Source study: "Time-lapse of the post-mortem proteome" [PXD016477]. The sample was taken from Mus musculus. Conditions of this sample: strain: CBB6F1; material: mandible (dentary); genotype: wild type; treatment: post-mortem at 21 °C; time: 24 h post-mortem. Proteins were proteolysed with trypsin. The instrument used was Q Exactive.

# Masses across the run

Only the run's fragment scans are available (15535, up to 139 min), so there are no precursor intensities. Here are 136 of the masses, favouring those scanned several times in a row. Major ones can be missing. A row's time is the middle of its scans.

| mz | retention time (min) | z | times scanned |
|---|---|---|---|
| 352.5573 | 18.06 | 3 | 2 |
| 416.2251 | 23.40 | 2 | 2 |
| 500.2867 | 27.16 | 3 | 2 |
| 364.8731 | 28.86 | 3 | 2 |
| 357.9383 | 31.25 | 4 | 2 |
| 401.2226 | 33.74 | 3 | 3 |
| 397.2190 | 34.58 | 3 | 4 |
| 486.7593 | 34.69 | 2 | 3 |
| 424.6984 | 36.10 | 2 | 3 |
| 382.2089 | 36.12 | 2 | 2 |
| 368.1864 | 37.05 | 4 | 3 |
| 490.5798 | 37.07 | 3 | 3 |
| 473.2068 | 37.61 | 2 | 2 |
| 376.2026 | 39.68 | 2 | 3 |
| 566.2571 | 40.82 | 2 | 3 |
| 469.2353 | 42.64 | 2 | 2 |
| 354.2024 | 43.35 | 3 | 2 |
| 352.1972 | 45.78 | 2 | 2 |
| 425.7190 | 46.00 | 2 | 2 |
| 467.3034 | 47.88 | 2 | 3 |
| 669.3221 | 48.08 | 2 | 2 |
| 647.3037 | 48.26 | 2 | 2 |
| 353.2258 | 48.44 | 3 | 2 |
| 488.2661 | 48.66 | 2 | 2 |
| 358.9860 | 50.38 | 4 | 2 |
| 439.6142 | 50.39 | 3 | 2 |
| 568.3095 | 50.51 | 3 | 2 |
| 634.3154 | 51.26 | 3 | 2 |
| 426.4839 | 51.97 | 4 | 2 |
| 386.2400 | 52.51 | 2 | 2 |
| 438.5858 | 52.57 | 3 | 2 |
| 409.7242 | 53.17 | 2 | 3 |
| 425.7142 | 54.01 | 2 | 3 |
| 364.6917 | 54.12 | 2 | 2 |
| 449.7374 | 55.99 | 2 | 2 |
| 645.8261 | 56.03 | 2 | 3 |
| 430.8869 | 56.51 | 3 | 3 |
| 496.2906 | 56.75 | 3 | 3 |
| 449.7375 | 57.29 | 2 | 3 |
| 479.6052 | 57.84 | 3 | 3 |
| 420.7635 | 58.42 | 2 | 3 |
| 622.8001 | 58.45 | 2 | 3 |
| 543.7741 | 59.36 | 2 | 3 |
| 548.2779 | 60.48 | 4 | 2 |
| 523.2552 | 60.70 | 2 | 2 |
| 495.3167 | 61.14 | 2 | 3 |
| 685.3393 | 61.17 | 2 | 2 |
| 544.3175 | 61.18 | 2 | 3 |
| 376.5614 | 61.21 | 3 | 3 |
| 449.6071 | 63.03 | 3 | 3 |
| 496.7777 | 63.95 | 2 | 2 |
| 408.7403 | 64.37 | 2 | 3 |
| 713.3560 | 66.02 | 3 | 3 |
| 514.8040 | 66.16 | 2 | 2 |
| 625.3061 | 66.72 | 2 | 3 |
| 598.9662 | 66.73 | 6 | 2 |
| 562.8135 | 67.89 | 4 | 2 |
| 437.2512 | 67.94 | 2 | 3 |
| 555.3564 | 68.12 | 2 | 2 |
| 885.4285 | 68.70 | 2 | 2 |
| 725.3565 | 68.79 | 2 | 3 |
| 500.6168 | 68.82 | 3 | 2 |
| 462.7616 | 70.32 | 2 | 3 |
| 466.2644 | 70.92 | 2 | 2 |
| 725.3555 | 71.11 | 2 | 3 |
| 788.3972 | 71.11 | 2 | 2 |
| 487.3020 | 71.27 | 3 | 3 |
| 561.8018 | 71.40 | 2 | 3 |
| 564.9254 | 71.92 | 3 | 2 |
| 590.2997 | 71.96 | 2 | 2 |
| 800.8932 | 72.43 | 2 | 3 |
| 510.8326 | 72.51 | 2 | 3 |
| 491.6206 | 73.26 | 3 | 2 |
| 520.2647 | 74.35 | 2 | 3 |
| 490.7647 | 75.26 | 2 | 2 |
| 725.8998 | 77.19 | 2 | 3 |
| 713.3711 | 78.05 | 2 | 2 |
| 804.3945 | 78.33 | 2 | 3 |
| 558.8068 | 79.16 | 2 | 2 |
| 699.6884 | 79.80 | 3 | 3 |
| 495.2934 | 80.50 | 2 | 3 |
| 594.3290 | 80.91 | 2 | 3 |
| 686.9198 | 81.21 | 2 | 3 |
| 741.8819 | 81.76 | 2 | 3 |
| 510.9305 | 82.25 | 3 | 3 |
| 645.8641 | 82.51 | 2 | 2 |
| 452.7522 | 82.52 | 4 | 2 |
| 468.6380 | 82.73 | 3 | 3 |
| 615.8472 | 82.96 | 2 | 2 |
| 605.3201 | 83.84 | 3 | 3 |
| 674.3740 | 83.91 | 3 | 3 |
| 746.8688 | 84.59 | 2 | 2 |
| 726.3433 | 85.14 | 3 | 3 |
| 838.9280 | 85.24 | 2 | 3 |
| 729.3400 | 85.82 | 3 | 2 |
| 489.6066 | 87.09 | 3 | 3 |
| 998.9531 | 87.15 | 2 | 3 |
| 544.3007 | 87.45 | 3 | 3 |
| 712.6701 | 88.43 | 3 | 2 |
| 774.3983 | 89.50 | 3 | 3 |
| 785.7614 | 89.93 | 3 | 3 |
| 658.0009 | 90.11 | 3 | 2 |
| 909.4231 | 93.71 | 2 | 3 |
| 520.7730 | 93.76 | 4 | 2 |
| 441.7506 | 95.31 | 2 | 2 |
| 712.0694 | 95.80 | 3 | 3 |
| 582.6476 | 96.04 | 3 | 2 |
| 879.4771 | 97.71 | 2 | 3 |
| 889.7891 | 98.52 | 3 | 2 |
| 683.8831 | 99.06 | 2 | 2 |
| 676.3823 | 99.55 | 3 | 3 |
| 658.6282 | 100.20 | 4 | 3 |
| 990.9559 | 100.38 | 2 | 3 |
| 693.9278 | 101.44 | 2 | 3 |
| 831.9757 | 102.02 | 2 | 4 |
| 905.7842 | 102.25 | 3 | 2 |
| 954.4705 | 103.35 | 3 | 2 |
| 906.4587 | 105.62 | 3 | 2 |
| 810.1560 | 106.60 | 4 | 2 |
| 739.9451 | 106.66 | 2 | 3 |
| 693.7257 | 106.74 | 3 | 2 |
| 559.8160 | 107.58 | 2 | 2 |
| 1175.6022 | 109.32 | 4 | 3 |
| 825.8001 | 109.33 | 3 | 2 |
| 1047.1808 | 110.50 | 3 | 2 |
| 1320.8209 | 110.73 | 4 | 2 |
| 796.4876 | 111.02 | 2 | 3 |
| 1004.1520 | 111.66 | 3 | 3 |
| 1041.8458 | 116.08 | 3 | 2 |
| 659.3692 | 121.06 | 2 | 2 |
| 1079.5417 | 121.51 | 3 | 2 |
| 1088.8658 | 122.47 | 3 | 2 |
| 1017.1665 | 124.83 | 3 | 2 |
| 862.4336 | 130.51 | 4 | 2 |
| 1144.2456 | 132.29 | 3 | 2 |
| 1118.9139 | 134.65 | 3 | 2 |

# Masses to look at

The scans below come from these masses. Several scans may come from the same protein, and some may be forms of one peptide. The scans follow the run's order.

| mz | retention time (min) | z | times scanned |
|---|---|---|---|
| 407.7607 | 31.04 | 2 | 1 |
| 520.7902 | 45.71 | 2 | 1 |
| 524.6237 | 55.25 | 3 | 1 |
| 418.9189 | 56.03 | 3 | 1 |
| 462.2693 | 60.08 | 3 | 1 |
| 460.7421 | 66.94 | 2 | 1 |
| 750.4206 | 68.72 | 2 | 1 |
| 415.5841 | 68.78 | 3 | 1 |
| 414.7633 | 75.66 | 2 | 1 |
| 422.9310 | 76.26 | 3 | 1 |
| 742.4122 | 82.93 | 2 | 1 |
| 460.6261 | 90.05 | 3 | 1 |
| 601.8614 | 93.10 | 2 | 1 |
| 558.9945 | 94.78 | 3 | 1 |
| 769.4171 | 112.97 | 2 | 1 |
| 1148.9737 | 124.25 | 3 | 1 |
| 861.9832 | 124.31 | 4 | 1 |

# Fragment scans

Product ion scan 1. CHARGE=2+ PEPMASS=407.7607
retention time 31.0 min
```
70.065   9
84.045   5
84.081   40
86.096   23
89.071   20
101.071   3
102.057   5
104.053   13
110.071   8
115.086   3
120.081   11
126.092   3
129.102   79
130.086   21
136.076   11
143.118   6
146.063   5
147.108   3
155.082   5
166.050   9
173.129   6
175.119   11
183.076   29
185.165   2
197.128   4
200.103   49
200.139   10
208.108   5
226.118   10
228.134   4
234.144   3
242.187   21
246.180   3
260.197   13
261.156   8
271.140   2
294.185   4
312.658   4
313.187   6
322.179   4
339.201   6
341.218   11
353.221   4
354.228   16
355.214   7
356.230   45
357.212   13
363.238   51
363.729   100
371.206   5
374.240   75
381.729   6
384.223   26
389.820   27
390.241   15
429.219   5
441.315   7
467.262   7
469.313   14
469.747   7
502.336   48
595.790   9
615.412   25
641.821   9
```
Possible sequences:
  AQLKNLK	90%
Peak annotations:
84.05,imm Q-NH3
84.08,imm K-NH3
86.10,imm L/I
101.07,imm Q
129.10,y1-H2O
130.09,y1-NH3
183.08,b2-NH3
200.10,b2
242.19,y2-H2O
260.20,y2
313.19,b3
356.23,y3-H2O
357.21,y3-NH3
363.73,y6-NH3 2+
374.24,y3
469.31,internal-LKNL
502.34,y4

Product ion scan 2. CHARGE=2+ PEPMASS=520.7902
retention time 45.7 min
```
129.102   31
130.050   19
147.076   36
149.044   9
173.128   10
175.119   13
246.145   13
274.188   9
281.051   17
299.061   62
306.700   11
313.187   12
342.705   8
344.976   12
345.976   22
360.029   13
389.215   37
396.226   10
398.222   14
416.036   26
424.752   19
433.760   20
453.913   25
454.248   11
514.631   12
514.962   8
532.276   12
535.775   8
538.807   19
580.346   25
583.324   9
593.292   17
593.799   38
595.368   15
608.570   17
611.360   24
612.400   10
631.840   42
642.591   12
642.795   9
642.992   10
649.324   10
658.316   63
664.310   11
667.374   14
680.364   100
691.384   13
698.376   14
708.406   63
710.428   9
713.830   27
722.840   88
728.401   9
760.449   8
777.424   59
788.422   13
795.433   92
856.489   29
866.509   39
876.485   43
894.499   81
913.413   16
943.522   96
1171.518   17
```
Possible sequences:
  PSKGPLQSVQ	99%
Peak annotations:
130.05,y1-NH3
147.08,y1
246.15,y2
313.19,b3
389.22,b8-H2O 2+
396.23,internal-GPLQ
398.22,b8 2+
580.35,b6
691.38,b7-NH3
708.41,b7
728.40,y7
777.42,b8-H2O
795.43,b8
856.49,y8
866.51,a9
876.49,b9-H2O
894.50,b9
943.52,y9

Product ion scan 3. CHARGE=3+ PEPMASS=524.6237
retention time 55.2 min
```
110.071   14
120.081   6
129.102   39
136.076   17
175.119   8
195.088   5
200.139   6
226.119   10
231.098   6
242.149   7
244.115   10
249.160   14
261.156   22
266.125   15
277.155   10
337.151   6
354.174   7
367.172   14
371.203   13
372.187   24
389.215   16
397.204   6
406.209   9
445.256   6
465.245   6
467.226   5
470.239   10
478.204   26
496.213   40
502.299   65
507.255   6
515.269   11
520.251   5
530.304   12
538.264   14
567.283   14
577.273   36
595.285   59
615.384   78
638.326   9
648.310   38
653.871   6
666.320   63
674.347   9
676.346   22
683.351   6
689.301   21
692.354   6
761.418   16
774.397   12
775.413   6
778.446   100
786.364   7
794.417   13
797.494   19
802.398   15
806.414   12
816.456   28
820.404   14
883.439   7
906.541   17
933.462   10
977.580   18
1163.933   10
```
Possible sequences:
  AGHTEVAKYLLQNK	99%
Peak annotations:
110.07,imm H
129.10,y1-H2O
136.08,imm Y
195.09,internal-GH
200.14,internal-AK
231.10,internal-TE
242.15,internal-LQ
249.16,internal-YL-CO
261.16,y2
266.13,b3
277.16,internal-YL
367.17,b4
371.20,y3-H2O
372.19,y3-NH3
389.22,y3
445.26,y7-NH3 2+
467.23,internal-HTEV
470.24,b9-H2O 2+
478.20,b5-H2O
496.21,b5
502.30,y4
577.27,b6-H2O
595.29,b6
615.38,y5
638.33,a7
648.31,b7-H2O
653.87,y11 2+
666.32,b7
761.42,y6-NH3
778.45,y6
794.42,b8
906.54,y7
977.58,y8

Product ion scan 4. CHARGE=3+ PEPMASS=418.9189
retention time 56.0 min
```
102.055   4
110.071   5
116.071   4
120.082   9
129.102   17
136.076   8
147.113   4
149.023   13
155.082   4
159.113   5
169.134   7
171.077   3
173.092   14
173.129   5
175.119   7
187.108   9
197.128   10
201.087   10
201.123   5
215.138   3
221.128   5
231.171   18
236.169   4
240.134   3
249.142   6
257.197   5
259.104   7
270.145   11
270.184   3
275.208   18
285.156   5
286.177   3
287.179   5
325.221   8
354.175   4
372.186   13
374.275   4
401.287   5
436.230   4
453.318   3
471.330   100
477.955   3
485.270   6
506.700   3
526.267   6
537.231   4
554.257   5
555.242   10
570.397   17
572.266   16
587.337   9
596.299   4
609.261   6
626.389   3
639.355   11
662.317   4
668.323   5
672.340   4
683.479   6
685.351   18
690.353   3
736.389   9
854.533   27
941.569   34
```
Possible sequences:
  AELSGNLVPVKK	99%
Peak annotations:
102.06,imm E
129.10,y1-H2O
147.11,y1
169.13,internal-VP-CO
173.09,a2
173.13,internal-LS-CO
197.13,internal-VP
201.09,b2
201.12,internal-LS
236.17,y4 2+
257.20,y2-H2O
259.10,internal-SGN
275.21,y2
285.16,internal-GNL
286.18,a3
325.22,internal-PVK
372.19,internal-LSGN
374.28,y3
453.32,y4-H2O
471.33,y4
554.26,b6-H2O
555.24,b6-NH3
570.40,y5
572.27,b6
668.32,b7-NH3
683.48,y6
685.35,b7
941.57,y9

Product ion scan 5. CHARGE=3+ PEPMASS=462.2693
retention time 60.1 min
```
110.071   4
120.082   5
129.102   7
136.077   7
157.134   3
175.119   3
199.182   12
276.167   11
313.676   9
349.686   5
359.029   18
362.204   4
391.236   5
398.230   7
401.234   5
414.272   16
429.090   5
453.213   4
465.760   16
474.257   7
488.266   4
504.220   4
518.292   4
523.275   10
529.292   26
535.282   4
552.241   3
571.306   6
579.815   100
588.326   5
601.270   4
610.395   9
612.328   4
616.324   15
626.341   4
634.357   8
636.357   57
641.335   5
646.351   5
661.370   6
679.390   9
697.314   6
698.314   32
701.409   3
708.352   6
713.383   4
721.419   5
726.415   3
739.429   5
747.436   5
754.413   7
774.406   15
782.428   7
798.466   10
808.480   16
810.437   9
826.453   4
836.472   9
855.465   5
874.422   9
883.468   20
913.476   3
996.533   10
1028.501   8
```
Possible sequences:
  LLLDRGAQIETR	99%
Peak annotations:
175.12,y1
199.18,a2
276.17,y2
465.76,y8 2+
518.29,y4
523.28,y9 2+
571.31,y10-NH3 2+
579.82,y10 2+
636.36,y11 2+
646.35,y5
774.41,y7
913.48,y8-NH3

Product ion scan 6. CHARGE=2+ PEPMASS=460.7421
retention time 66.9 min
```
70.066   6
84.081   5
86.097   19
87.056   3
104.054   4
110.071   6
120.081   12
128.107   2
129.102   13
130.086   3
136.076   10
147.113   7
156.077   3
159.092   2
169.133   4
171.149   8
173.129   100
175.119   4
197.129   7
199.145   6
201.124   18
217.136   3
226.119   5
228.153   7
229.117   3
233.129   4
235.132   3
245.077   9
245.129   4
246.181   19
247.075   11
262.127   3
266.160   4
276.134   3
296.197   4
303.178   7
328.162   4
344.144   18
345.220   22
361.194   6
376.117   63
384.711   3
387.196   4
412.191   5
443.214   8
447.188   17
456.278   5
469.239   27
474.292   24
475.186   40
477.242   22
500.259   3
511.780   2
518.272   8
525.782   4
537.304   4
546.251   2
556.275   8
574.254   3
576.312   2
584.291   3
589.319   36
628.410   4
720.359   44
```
Possible sequences:
  SLMDEVVK	80%
Peak annotations:
84.08,imm K-NH3
86.10,imm L/I
104.05,imm M
129.10,y1-H2O
130.09,y1-NH3
147.11,y1
171.15,internal-VV-CO
173.13,a2
199.15,internal-VV
201.12,b2
229.12,internal-EV
245.08,internal-DE
246.18,y2
247.08,internal-MD
344.14,internal-DEV
376.12,internal-MDE
443.21,internal-DEVV
447.19,b4
456.28,y4-H2O
474.29,y4
475.19,internal-MDEV
589.32,y5
720.36,y6

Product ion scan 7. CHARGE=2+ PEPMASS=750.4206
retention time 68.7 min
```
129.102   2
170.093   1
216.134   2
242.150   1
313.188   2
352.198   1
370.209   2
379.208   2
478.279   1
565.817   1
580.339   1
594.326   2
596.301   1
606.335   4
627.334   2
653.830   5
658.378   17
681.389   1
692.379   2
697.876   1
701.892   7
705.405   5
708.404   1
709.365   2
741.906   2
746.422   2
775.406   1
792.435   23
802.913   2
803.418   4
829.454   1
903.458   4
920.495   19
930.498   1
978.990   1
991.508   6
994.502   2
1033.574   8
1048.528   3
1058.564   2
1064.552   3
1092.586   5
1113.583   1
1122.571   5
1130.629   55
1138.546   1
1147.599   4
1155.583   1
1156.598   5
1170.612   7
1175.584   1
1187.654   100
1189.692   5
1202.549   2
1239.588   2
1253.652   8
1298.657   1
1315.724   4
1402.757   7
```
Compared with scan 2, this peptide measures about 459.26 Da heavier. The peaks in common include that scan's b3, b6 and b7. Moved by the same mass: that scan's y1 to 606.34 (y5 here), y2 to 705.41 (y6 here), y7 to 1187.65 (y11 here), y9 to 1402.76 (y13 here).
Possible sequences:
  PSKGPLQSVQVFGR	99%
Peak annotations:
216.13,internal-SK
242.15,internal-LQ
313.19,b3
352.20,b4-H2O
370.21,b4
379.21,y3
478.28,y4
565.82,y10 2+
580.34,b6
594.33,y11 2+
606.34,y5
658.38,y12 2+
701.89,y13 2+
705.41,y6
708.40,b7
741.91,prec-NH3 2+
775.41,y7-NH3
792.44,y7
903.46,y8-NH3
920.50,y8
1033.57,y9
1130.63,y10
1170.61,y11-NH3
1187.65,y11
1402.76,y13

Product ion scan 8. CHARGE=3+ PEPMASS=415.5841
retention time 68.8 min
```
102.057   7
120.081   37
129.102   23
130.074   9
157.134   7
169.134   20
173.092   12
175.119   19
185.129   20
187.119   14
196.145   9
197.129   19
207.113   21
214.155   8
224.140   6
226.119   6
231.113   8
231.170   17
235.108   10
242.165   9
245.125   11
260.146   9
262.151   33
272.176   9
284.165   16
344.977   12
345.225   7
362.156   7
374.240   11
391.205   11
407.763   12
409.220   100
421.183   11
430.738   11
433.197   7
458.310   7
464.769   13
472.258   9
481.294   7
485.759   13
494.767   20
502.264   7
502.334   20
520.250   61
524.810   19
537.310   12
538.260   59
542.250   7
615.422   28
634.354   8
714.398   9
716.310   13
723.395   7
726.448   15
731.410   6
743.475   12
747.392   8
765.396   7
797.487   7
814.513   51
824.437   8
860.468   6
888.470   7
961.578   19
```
Possible sequences:
  PVSFAQLKNLK	99%
Peak annotations:
120.08,imm F
129.10,y1-H2O
169.13,a2
197.13,b2
284.17,b3
374.24,y3
407.76,y7 2+
481.29,y8 2+
502.26,b5
502.33,y4
524.81,y9 2+
615.42,y5
726.45,y6-NH3
743.48,y6
797.49,y7-NH3
814.51,y7
961.58,y8

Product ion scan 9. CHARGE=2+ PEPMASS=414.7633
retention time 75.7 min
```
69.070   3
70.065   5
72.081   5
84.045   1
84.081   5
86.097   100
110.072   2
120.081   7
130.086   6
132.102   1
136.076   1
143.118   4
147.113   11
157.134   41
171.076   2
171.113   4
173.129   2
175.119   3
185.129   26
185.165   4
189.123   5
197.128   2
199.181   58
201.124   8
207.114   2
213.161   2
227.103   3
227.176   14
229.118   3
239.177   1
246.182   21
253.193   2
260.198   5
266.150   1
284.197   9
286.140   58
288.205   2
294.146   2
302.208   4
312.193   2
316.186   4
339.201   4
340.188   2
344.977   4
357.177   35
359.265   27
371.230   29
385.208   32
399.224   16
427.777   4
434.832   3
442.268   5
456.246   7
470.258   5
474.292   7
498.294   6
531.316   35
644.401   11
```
Possible sequences:
  IAIGDLVK	99%
Peak annotations:
72.08,imm V
84.08,imm K-NH3
86.10,imm L/I
130.09,y1-NH3
143.12,internal-IG-CO
147.11,y1
157.13,a2
171.11,internal-IG
185.13,b2
185.17,internal-LV-CO
201.12,internal-DL-CO
213.16,internal-LV
229.12,internal-DL
246.18,y2
286.14,internal-IGD
357.18,internal-AIGD
359.27,y3
385.21,internal-GDLV
399.22,internal-IGDL
442.27,a5
470.26,b5
474.29,y4
531.32,y5
644.40,y6

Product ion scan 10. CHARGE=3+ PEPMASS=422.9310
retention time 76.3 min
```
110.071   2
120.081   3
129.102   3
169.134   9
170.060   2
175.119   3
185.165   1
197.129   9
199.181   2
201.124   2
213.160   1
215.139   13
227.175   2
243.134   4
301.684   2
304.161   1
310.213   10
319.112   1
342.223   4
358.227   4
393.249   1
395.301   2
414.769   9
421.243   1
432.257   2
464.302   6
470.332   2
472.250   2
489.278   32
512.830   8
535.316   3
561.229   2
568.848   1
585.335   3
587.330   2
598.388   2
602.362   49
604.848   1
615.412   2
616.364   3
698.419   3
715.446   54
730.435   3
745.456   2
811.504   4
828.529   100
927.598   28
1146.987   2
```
Possible sequences:
  LEPVLLLGKER	99%
Peak annotations:
169.13,internal-PV-CO
175.12,y1
185.17,internal-VL-CO
197.13,internal-PV
199.18,internal-LL-CO
213.16,internal-VL
215.14,a2
227.18,internal-LL
243.13,b2
301.68,y5 2+
304.16,y2
310.21,internal-PVL
342.22,y9 3+
358.23,y6 2+
414.77,y7 2+
421.24,b4-H2O
432.26,y3
464.30,y8 2+
472.25,y4-NH3
489.28,y4
512.83,y9 2+
585.34,y5-NH3
602.36,y5
698.42,y6-NH3
715.45,y6
811.50,y7-NH3
828.53,y7
927.60,y8

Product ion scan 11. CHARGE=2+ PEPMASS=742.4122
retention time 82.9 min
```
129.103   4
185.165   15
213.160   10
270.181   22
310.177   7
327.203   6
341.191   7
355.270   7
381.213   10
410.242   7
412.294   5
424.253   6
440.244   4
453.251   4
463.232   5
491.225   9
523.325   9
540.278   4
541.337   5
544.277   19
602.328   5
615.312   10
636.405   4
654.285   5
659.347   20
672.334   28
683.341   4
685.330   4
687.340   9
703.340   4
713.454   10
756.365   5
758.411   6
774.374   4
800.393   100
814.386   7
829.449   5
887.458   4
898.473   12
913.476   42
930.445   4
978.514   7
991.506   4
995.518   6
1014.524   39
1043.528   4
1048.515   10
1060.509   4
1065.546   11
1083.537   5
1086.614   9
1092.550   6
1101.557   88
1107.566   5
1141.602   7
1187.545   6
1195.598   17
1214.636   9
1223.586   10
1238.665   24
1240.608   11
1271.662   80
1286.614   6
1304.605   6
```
Possible sequences:
  IVGLSTIGAGAYAYK	99%
Peak annotations:
129.10,y1-H2O
185.17,a2
213.16,b2
270.18,b3
310.18,y2
381.21,y3
544.28,y4
615.31,y5
672.33,y6
800.39,y8
913.48,y9
1014.52,y10
1083.54,y11-H2O
1101.56,y11
1214.64,y12
1271.66,y13

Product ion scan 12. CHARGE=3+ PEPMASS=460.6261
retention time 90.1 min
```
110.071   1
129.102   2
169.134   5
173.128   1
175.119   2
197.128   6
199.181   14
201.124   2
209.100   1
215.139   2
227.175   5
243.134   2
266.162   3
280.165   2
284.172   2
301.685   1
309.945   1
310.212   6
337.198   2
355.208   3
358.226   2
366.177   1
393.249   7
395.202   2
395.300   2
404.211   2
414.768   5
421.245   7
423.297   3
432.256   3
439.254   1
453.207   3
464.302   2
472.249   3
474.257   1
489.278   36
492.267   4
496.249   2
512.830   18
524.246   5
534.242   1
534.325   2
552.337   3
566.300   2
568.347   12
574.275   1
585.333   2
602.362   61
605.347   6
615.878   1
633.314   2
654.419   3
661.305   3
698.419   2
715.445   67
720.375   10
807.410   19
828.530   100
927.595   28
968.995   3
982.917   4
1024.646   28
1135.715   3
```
Against scan 10, this peptide measures about 113.09 Da heavier. Shared peaks include that scan's y5 2+, y6, y6 2+, y7, y7 2+, y8, y8 2+ and y9 2+.
Possible sequences:
  LLEPVLLLGKER	99%
Peak annotations:
169.13,internal-PV-CO
175.12,y1
197.13,internal-PV
199.18,a2
215.14,internal-LE-CO
227.18,b2
243.13,internal-LE
301.69,y5 2+
310.21,internal-PVL
358.23,y6 2+
414.77,y7 2+
423.30,internal-PVLL
432.26,y3
439.25,internal-LEPV
464.30,y8 2+
472.25,y4-NH3
489.28,y4
512.83,y9 2+
534.33,b5-H2O
552.34,b5
568.35,y10-H2O 2+
585.33,y5-NH3
602.36,y5
698.42,y6-NH3
715.45,y6
828.53,y7
927.60,y8
1024.65,y9

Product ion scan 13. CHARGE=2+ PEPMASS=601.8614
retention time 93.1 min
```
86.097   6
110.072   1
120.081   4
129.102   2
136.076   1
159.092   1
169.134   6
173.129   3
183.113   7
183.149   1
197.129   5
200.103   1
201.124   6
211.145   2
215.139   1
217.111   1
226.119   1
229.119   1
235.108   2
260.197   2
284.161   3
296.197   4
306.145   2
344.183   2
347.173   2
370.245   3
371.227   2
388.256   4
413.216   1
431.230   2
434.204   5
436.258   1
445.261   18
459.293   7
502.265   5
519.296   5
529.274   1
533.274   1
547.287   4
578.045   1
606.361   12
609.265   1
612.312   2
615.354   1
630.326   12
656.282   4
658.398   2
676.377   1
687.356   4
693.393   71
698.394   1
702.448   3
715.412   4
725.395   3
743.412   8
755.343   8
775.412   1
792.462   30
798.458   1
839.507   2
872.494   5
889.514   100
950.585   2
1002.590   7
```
Possible sequences:
  VTLPVSFAQLK	99%
Peak annotations:
86.10,imm L/I
120.08,imm F
129.10,y1-H2O
169.13,internal-PV-CO
173.13,a2
183.11,b2-H2O
183.15,internal-LP-CO
197.13,internal-PV
200.10,internal-AQ
201.12,b2
211.15,internal-LP
215.14,internal-TL
235.11,internal-SF
260.20,y2
284.16,internal-PVS
296.20,b3-H2O
306.15,internal-SFA
347.17,internal-FAQ
370.25,y3-H2O
371.23,y3-NH3
388.26,y3
431.23,internal-PVSF
434.20,internal-SFAQ
436.26,y8-H2O 2+
445.26,y8 2+
459.29,y4
502.27,internal-PVSFA
606.36,y5
630.33,internal-PVSFAQ
693.39,y6
792.46,y7
872.49,y8-NH3
889.51,y8
1002.59,y9

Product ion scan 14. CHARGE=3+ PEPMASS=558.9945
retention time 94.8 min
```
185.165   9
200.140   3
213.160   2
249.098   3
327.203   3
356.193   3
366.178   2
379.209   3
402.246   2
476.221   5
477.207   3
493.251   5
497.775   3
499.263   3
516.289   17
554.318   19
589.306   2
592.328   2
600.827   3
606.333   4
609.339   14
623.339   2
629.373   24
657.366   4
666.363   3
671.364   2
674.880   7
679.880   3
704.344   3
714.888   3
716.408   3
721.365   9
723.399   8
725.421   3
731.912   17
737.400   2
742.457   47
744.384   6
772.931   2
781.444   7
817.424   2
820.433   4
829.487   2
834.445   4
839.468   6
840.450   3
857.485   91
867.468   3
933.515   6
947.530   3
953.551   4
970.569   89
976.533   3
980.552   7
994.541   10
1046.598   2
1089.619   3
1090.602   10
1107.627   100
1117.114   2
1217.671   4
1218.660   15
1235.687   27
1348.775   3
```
Possible sequences:
  LVNLQHLDLLNNRL	99%
Peak annotations:
185.17,a2
213.16,b2
327.20,b3
356.19,internal-NLQ
366.18,internal-HLD
379.21,internal-LQH
402.25,y3
493.25,internal-NLQH
499.26,y4-NH3
516.29,y4
554.32,y9 2+
609.34,y10-H2O 2+
629.37,y5
723.40,y12-NH3 2+
731.91,y12 2+
742.46,y6
772.93,y13-NH3 2+
781.44,y13 2+
839.47,y7-H2O
840.45,y7-NH3
857.49,y7
933.52,b8
953.55,y8-NH3
970.57,y8
1046.60,b9
1089.62,y9-H2O
1090.60,y9-NH3
1107.63,y9
1217.67,y10-H2O
1218.66,y10-NH3
1235.69,y10
1348.78,y11

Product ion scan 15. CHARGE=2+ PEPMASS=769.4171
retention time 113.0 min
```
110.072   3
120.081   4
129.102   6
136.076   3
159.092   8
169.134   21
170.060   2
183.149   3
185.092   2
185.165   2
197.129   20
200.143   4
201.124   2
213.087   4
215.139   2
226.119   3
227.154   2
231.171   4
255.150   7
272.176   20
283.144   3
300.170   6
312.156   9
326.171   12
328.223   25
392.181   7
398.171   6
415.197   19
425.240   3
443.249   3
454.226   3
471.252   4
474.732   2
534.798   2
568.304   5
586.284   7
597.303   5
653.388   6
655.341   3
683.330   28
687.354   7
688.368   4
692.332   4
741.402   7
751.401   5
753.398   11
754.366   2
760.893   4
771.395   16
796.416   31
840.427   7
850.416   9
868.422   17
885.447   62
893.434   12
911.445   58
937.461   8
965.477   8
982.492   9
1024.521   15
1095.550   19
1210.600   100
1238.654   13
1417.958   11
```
Possible sequences:
  WLDLKDNPLDPVL	99%
Peak annotations:
159.09,imm W
169.13,internal-PV-CO
185.09,internal-DP-CO
197.13,internal-PV
213.09,internal-DP
231.17,y2
272.18,a2
300.17,b2
312.16,internal-DPV
326.17,internal-PLD
328.22,y3
415.20,b3
425.24,y4-H2O
443.25,y4
471.25,internal-LKDN
597.30,b10-NH3 2+
653.39,y6
753.40,b6-H2O
754.37,b6-NH3
760.89,prec-NH3 2+
771.40,b6
868.42,b7-NH3
885.45,b7
965.48,b8-NH3
982.49,b8
1210.60,b10
1238.65,y11

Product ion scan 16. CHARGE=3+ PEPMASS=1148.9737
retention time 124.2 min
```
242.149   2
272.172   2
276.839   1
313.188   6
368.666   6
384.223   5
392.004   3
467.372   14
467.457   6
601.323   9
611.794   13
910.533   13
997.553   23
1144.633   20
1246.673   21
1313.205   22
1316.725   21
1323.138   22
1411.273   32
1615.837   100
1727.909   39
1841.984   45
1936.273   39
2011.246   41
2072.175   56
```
Possible sequences:
  LALQAQPVPDELVTKLLGNQATFSPIVTVEPR	90%
Peak annotations:
242.15,internal-LQ
272.17,y2
313.19,internal-ALQ
384.22,internal-ALQA
601.32,y5
910.53,y8
997.55,y9
1144.63,y10
1316.73,y12
1615.84,y15
1841.98,y17

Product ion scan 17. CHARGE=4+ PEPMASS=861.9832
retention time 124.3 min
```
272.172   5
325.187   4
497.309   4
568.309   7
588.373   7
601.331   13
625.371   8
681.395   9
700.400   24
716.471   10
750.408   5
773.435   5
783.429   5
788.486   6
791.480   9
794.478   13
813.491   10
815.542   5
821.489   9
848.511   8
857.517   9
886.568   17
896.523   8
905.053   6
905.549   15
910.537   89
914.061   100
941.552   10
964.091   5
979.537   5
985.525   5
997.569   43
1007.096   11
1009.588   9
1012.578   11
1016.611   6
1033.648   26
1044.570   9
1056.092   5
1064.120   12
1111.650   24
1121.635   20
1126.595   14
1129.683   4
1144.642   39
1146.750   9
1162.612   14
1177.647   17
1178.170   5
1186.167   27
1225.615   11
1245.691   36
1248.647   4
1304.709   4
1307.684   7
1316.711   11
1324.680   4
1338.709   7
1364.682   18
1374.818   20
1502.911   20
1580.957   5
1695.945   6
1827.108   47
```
Same neutral mass as scan 16, at another charge and at about the same time. Recurring here: scan 16's y2, y5, y8, y9, y10 and y12.
Possible sequences:
  LALQAQPVPDELVTKLLGNQATFSPIVTVEPR	90%
Peak annotations:
272.17,y2
325.19,internal-QPV
497.31,b5
601.33,y5
625.37,b6
700.40,y6
813.49,y7
821.49,b8
910.54,y8
997.57,y9
1056.09,b20-H2O 2+
1144.64,y10
1162.61,b11
1245.69,y11
1316.71,y12

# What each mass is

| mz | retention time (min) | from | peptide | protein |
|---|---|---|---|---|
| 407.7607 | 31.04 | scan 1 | AQLKNLK | Lrrc59 |
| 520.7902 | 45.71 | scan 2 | PSKGPLQSVQ | Rps16 |
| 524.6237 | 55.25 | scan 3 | AGHTEVAKYLLQNK | Ank1 |
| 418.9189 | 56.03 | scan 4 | AELSGNLVPVKK | Ank1 |
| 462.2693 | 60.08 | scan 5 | LLLDRGAQIETR | Ank1 |
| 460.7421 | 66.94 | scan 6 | SLMDEVVK (uncertain) | Pgk1, if the peptide is right |
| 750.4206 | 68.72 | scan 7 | PSKGPLQSVQVFGR | Rps16 |
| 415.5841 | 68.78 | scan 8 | PVSFAQLKNLK | Lrrc59 |
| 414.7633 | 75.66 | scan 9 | IAIGDLVK | Cct2 |
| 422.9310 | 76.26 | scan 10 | LEPVLLLGKER | Rps16 |
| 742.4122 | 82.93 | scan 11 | IVGLSTIGAGAYAYK | Aifm1 |
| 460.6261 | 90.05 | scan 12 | LLEPVLLLGKER | Rps16 |
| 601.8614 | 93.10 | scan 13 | VTLPVSFAQLK | Lrrc59 |
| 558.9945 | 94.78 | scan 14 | LVNLQHLDLLNNRL | Lrrc59 |
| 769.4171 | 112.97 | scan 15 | WLDLKDNPLDPVL | Lrrc59 |
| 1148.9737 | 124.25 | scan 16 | LALQAQPVPDELVTKLLGNQATFSPIVTVEPR | Ank1 |
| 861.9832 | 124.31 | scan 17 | LALQAQPVPDELVTKLLGNQATFSPIVTVEPR | Ank1 |

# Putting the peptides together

- Scans 1, 8, 13, 14 and 15: 5 peptides of Leucine-rich repeat-containing protein 59 (Lrrc59, Q922Q8). These scans cover residues 84-124 of its 307 residues.
- Scans 2, 7, 10 and 12: 4 peptides of Small ribosomal subunit protein uS9 (Rps16, P14131). These scans cover residues 2-15 and 51-62 of its 146 residues.
- Scans 3, 4, 5, 16 and 17: 4 peptides of Ankyrin-1 (Ank1, Q02357). These scans cover residues 253-264, 443-456, 1102-1133 and 1291-1302 of its 1862 residues.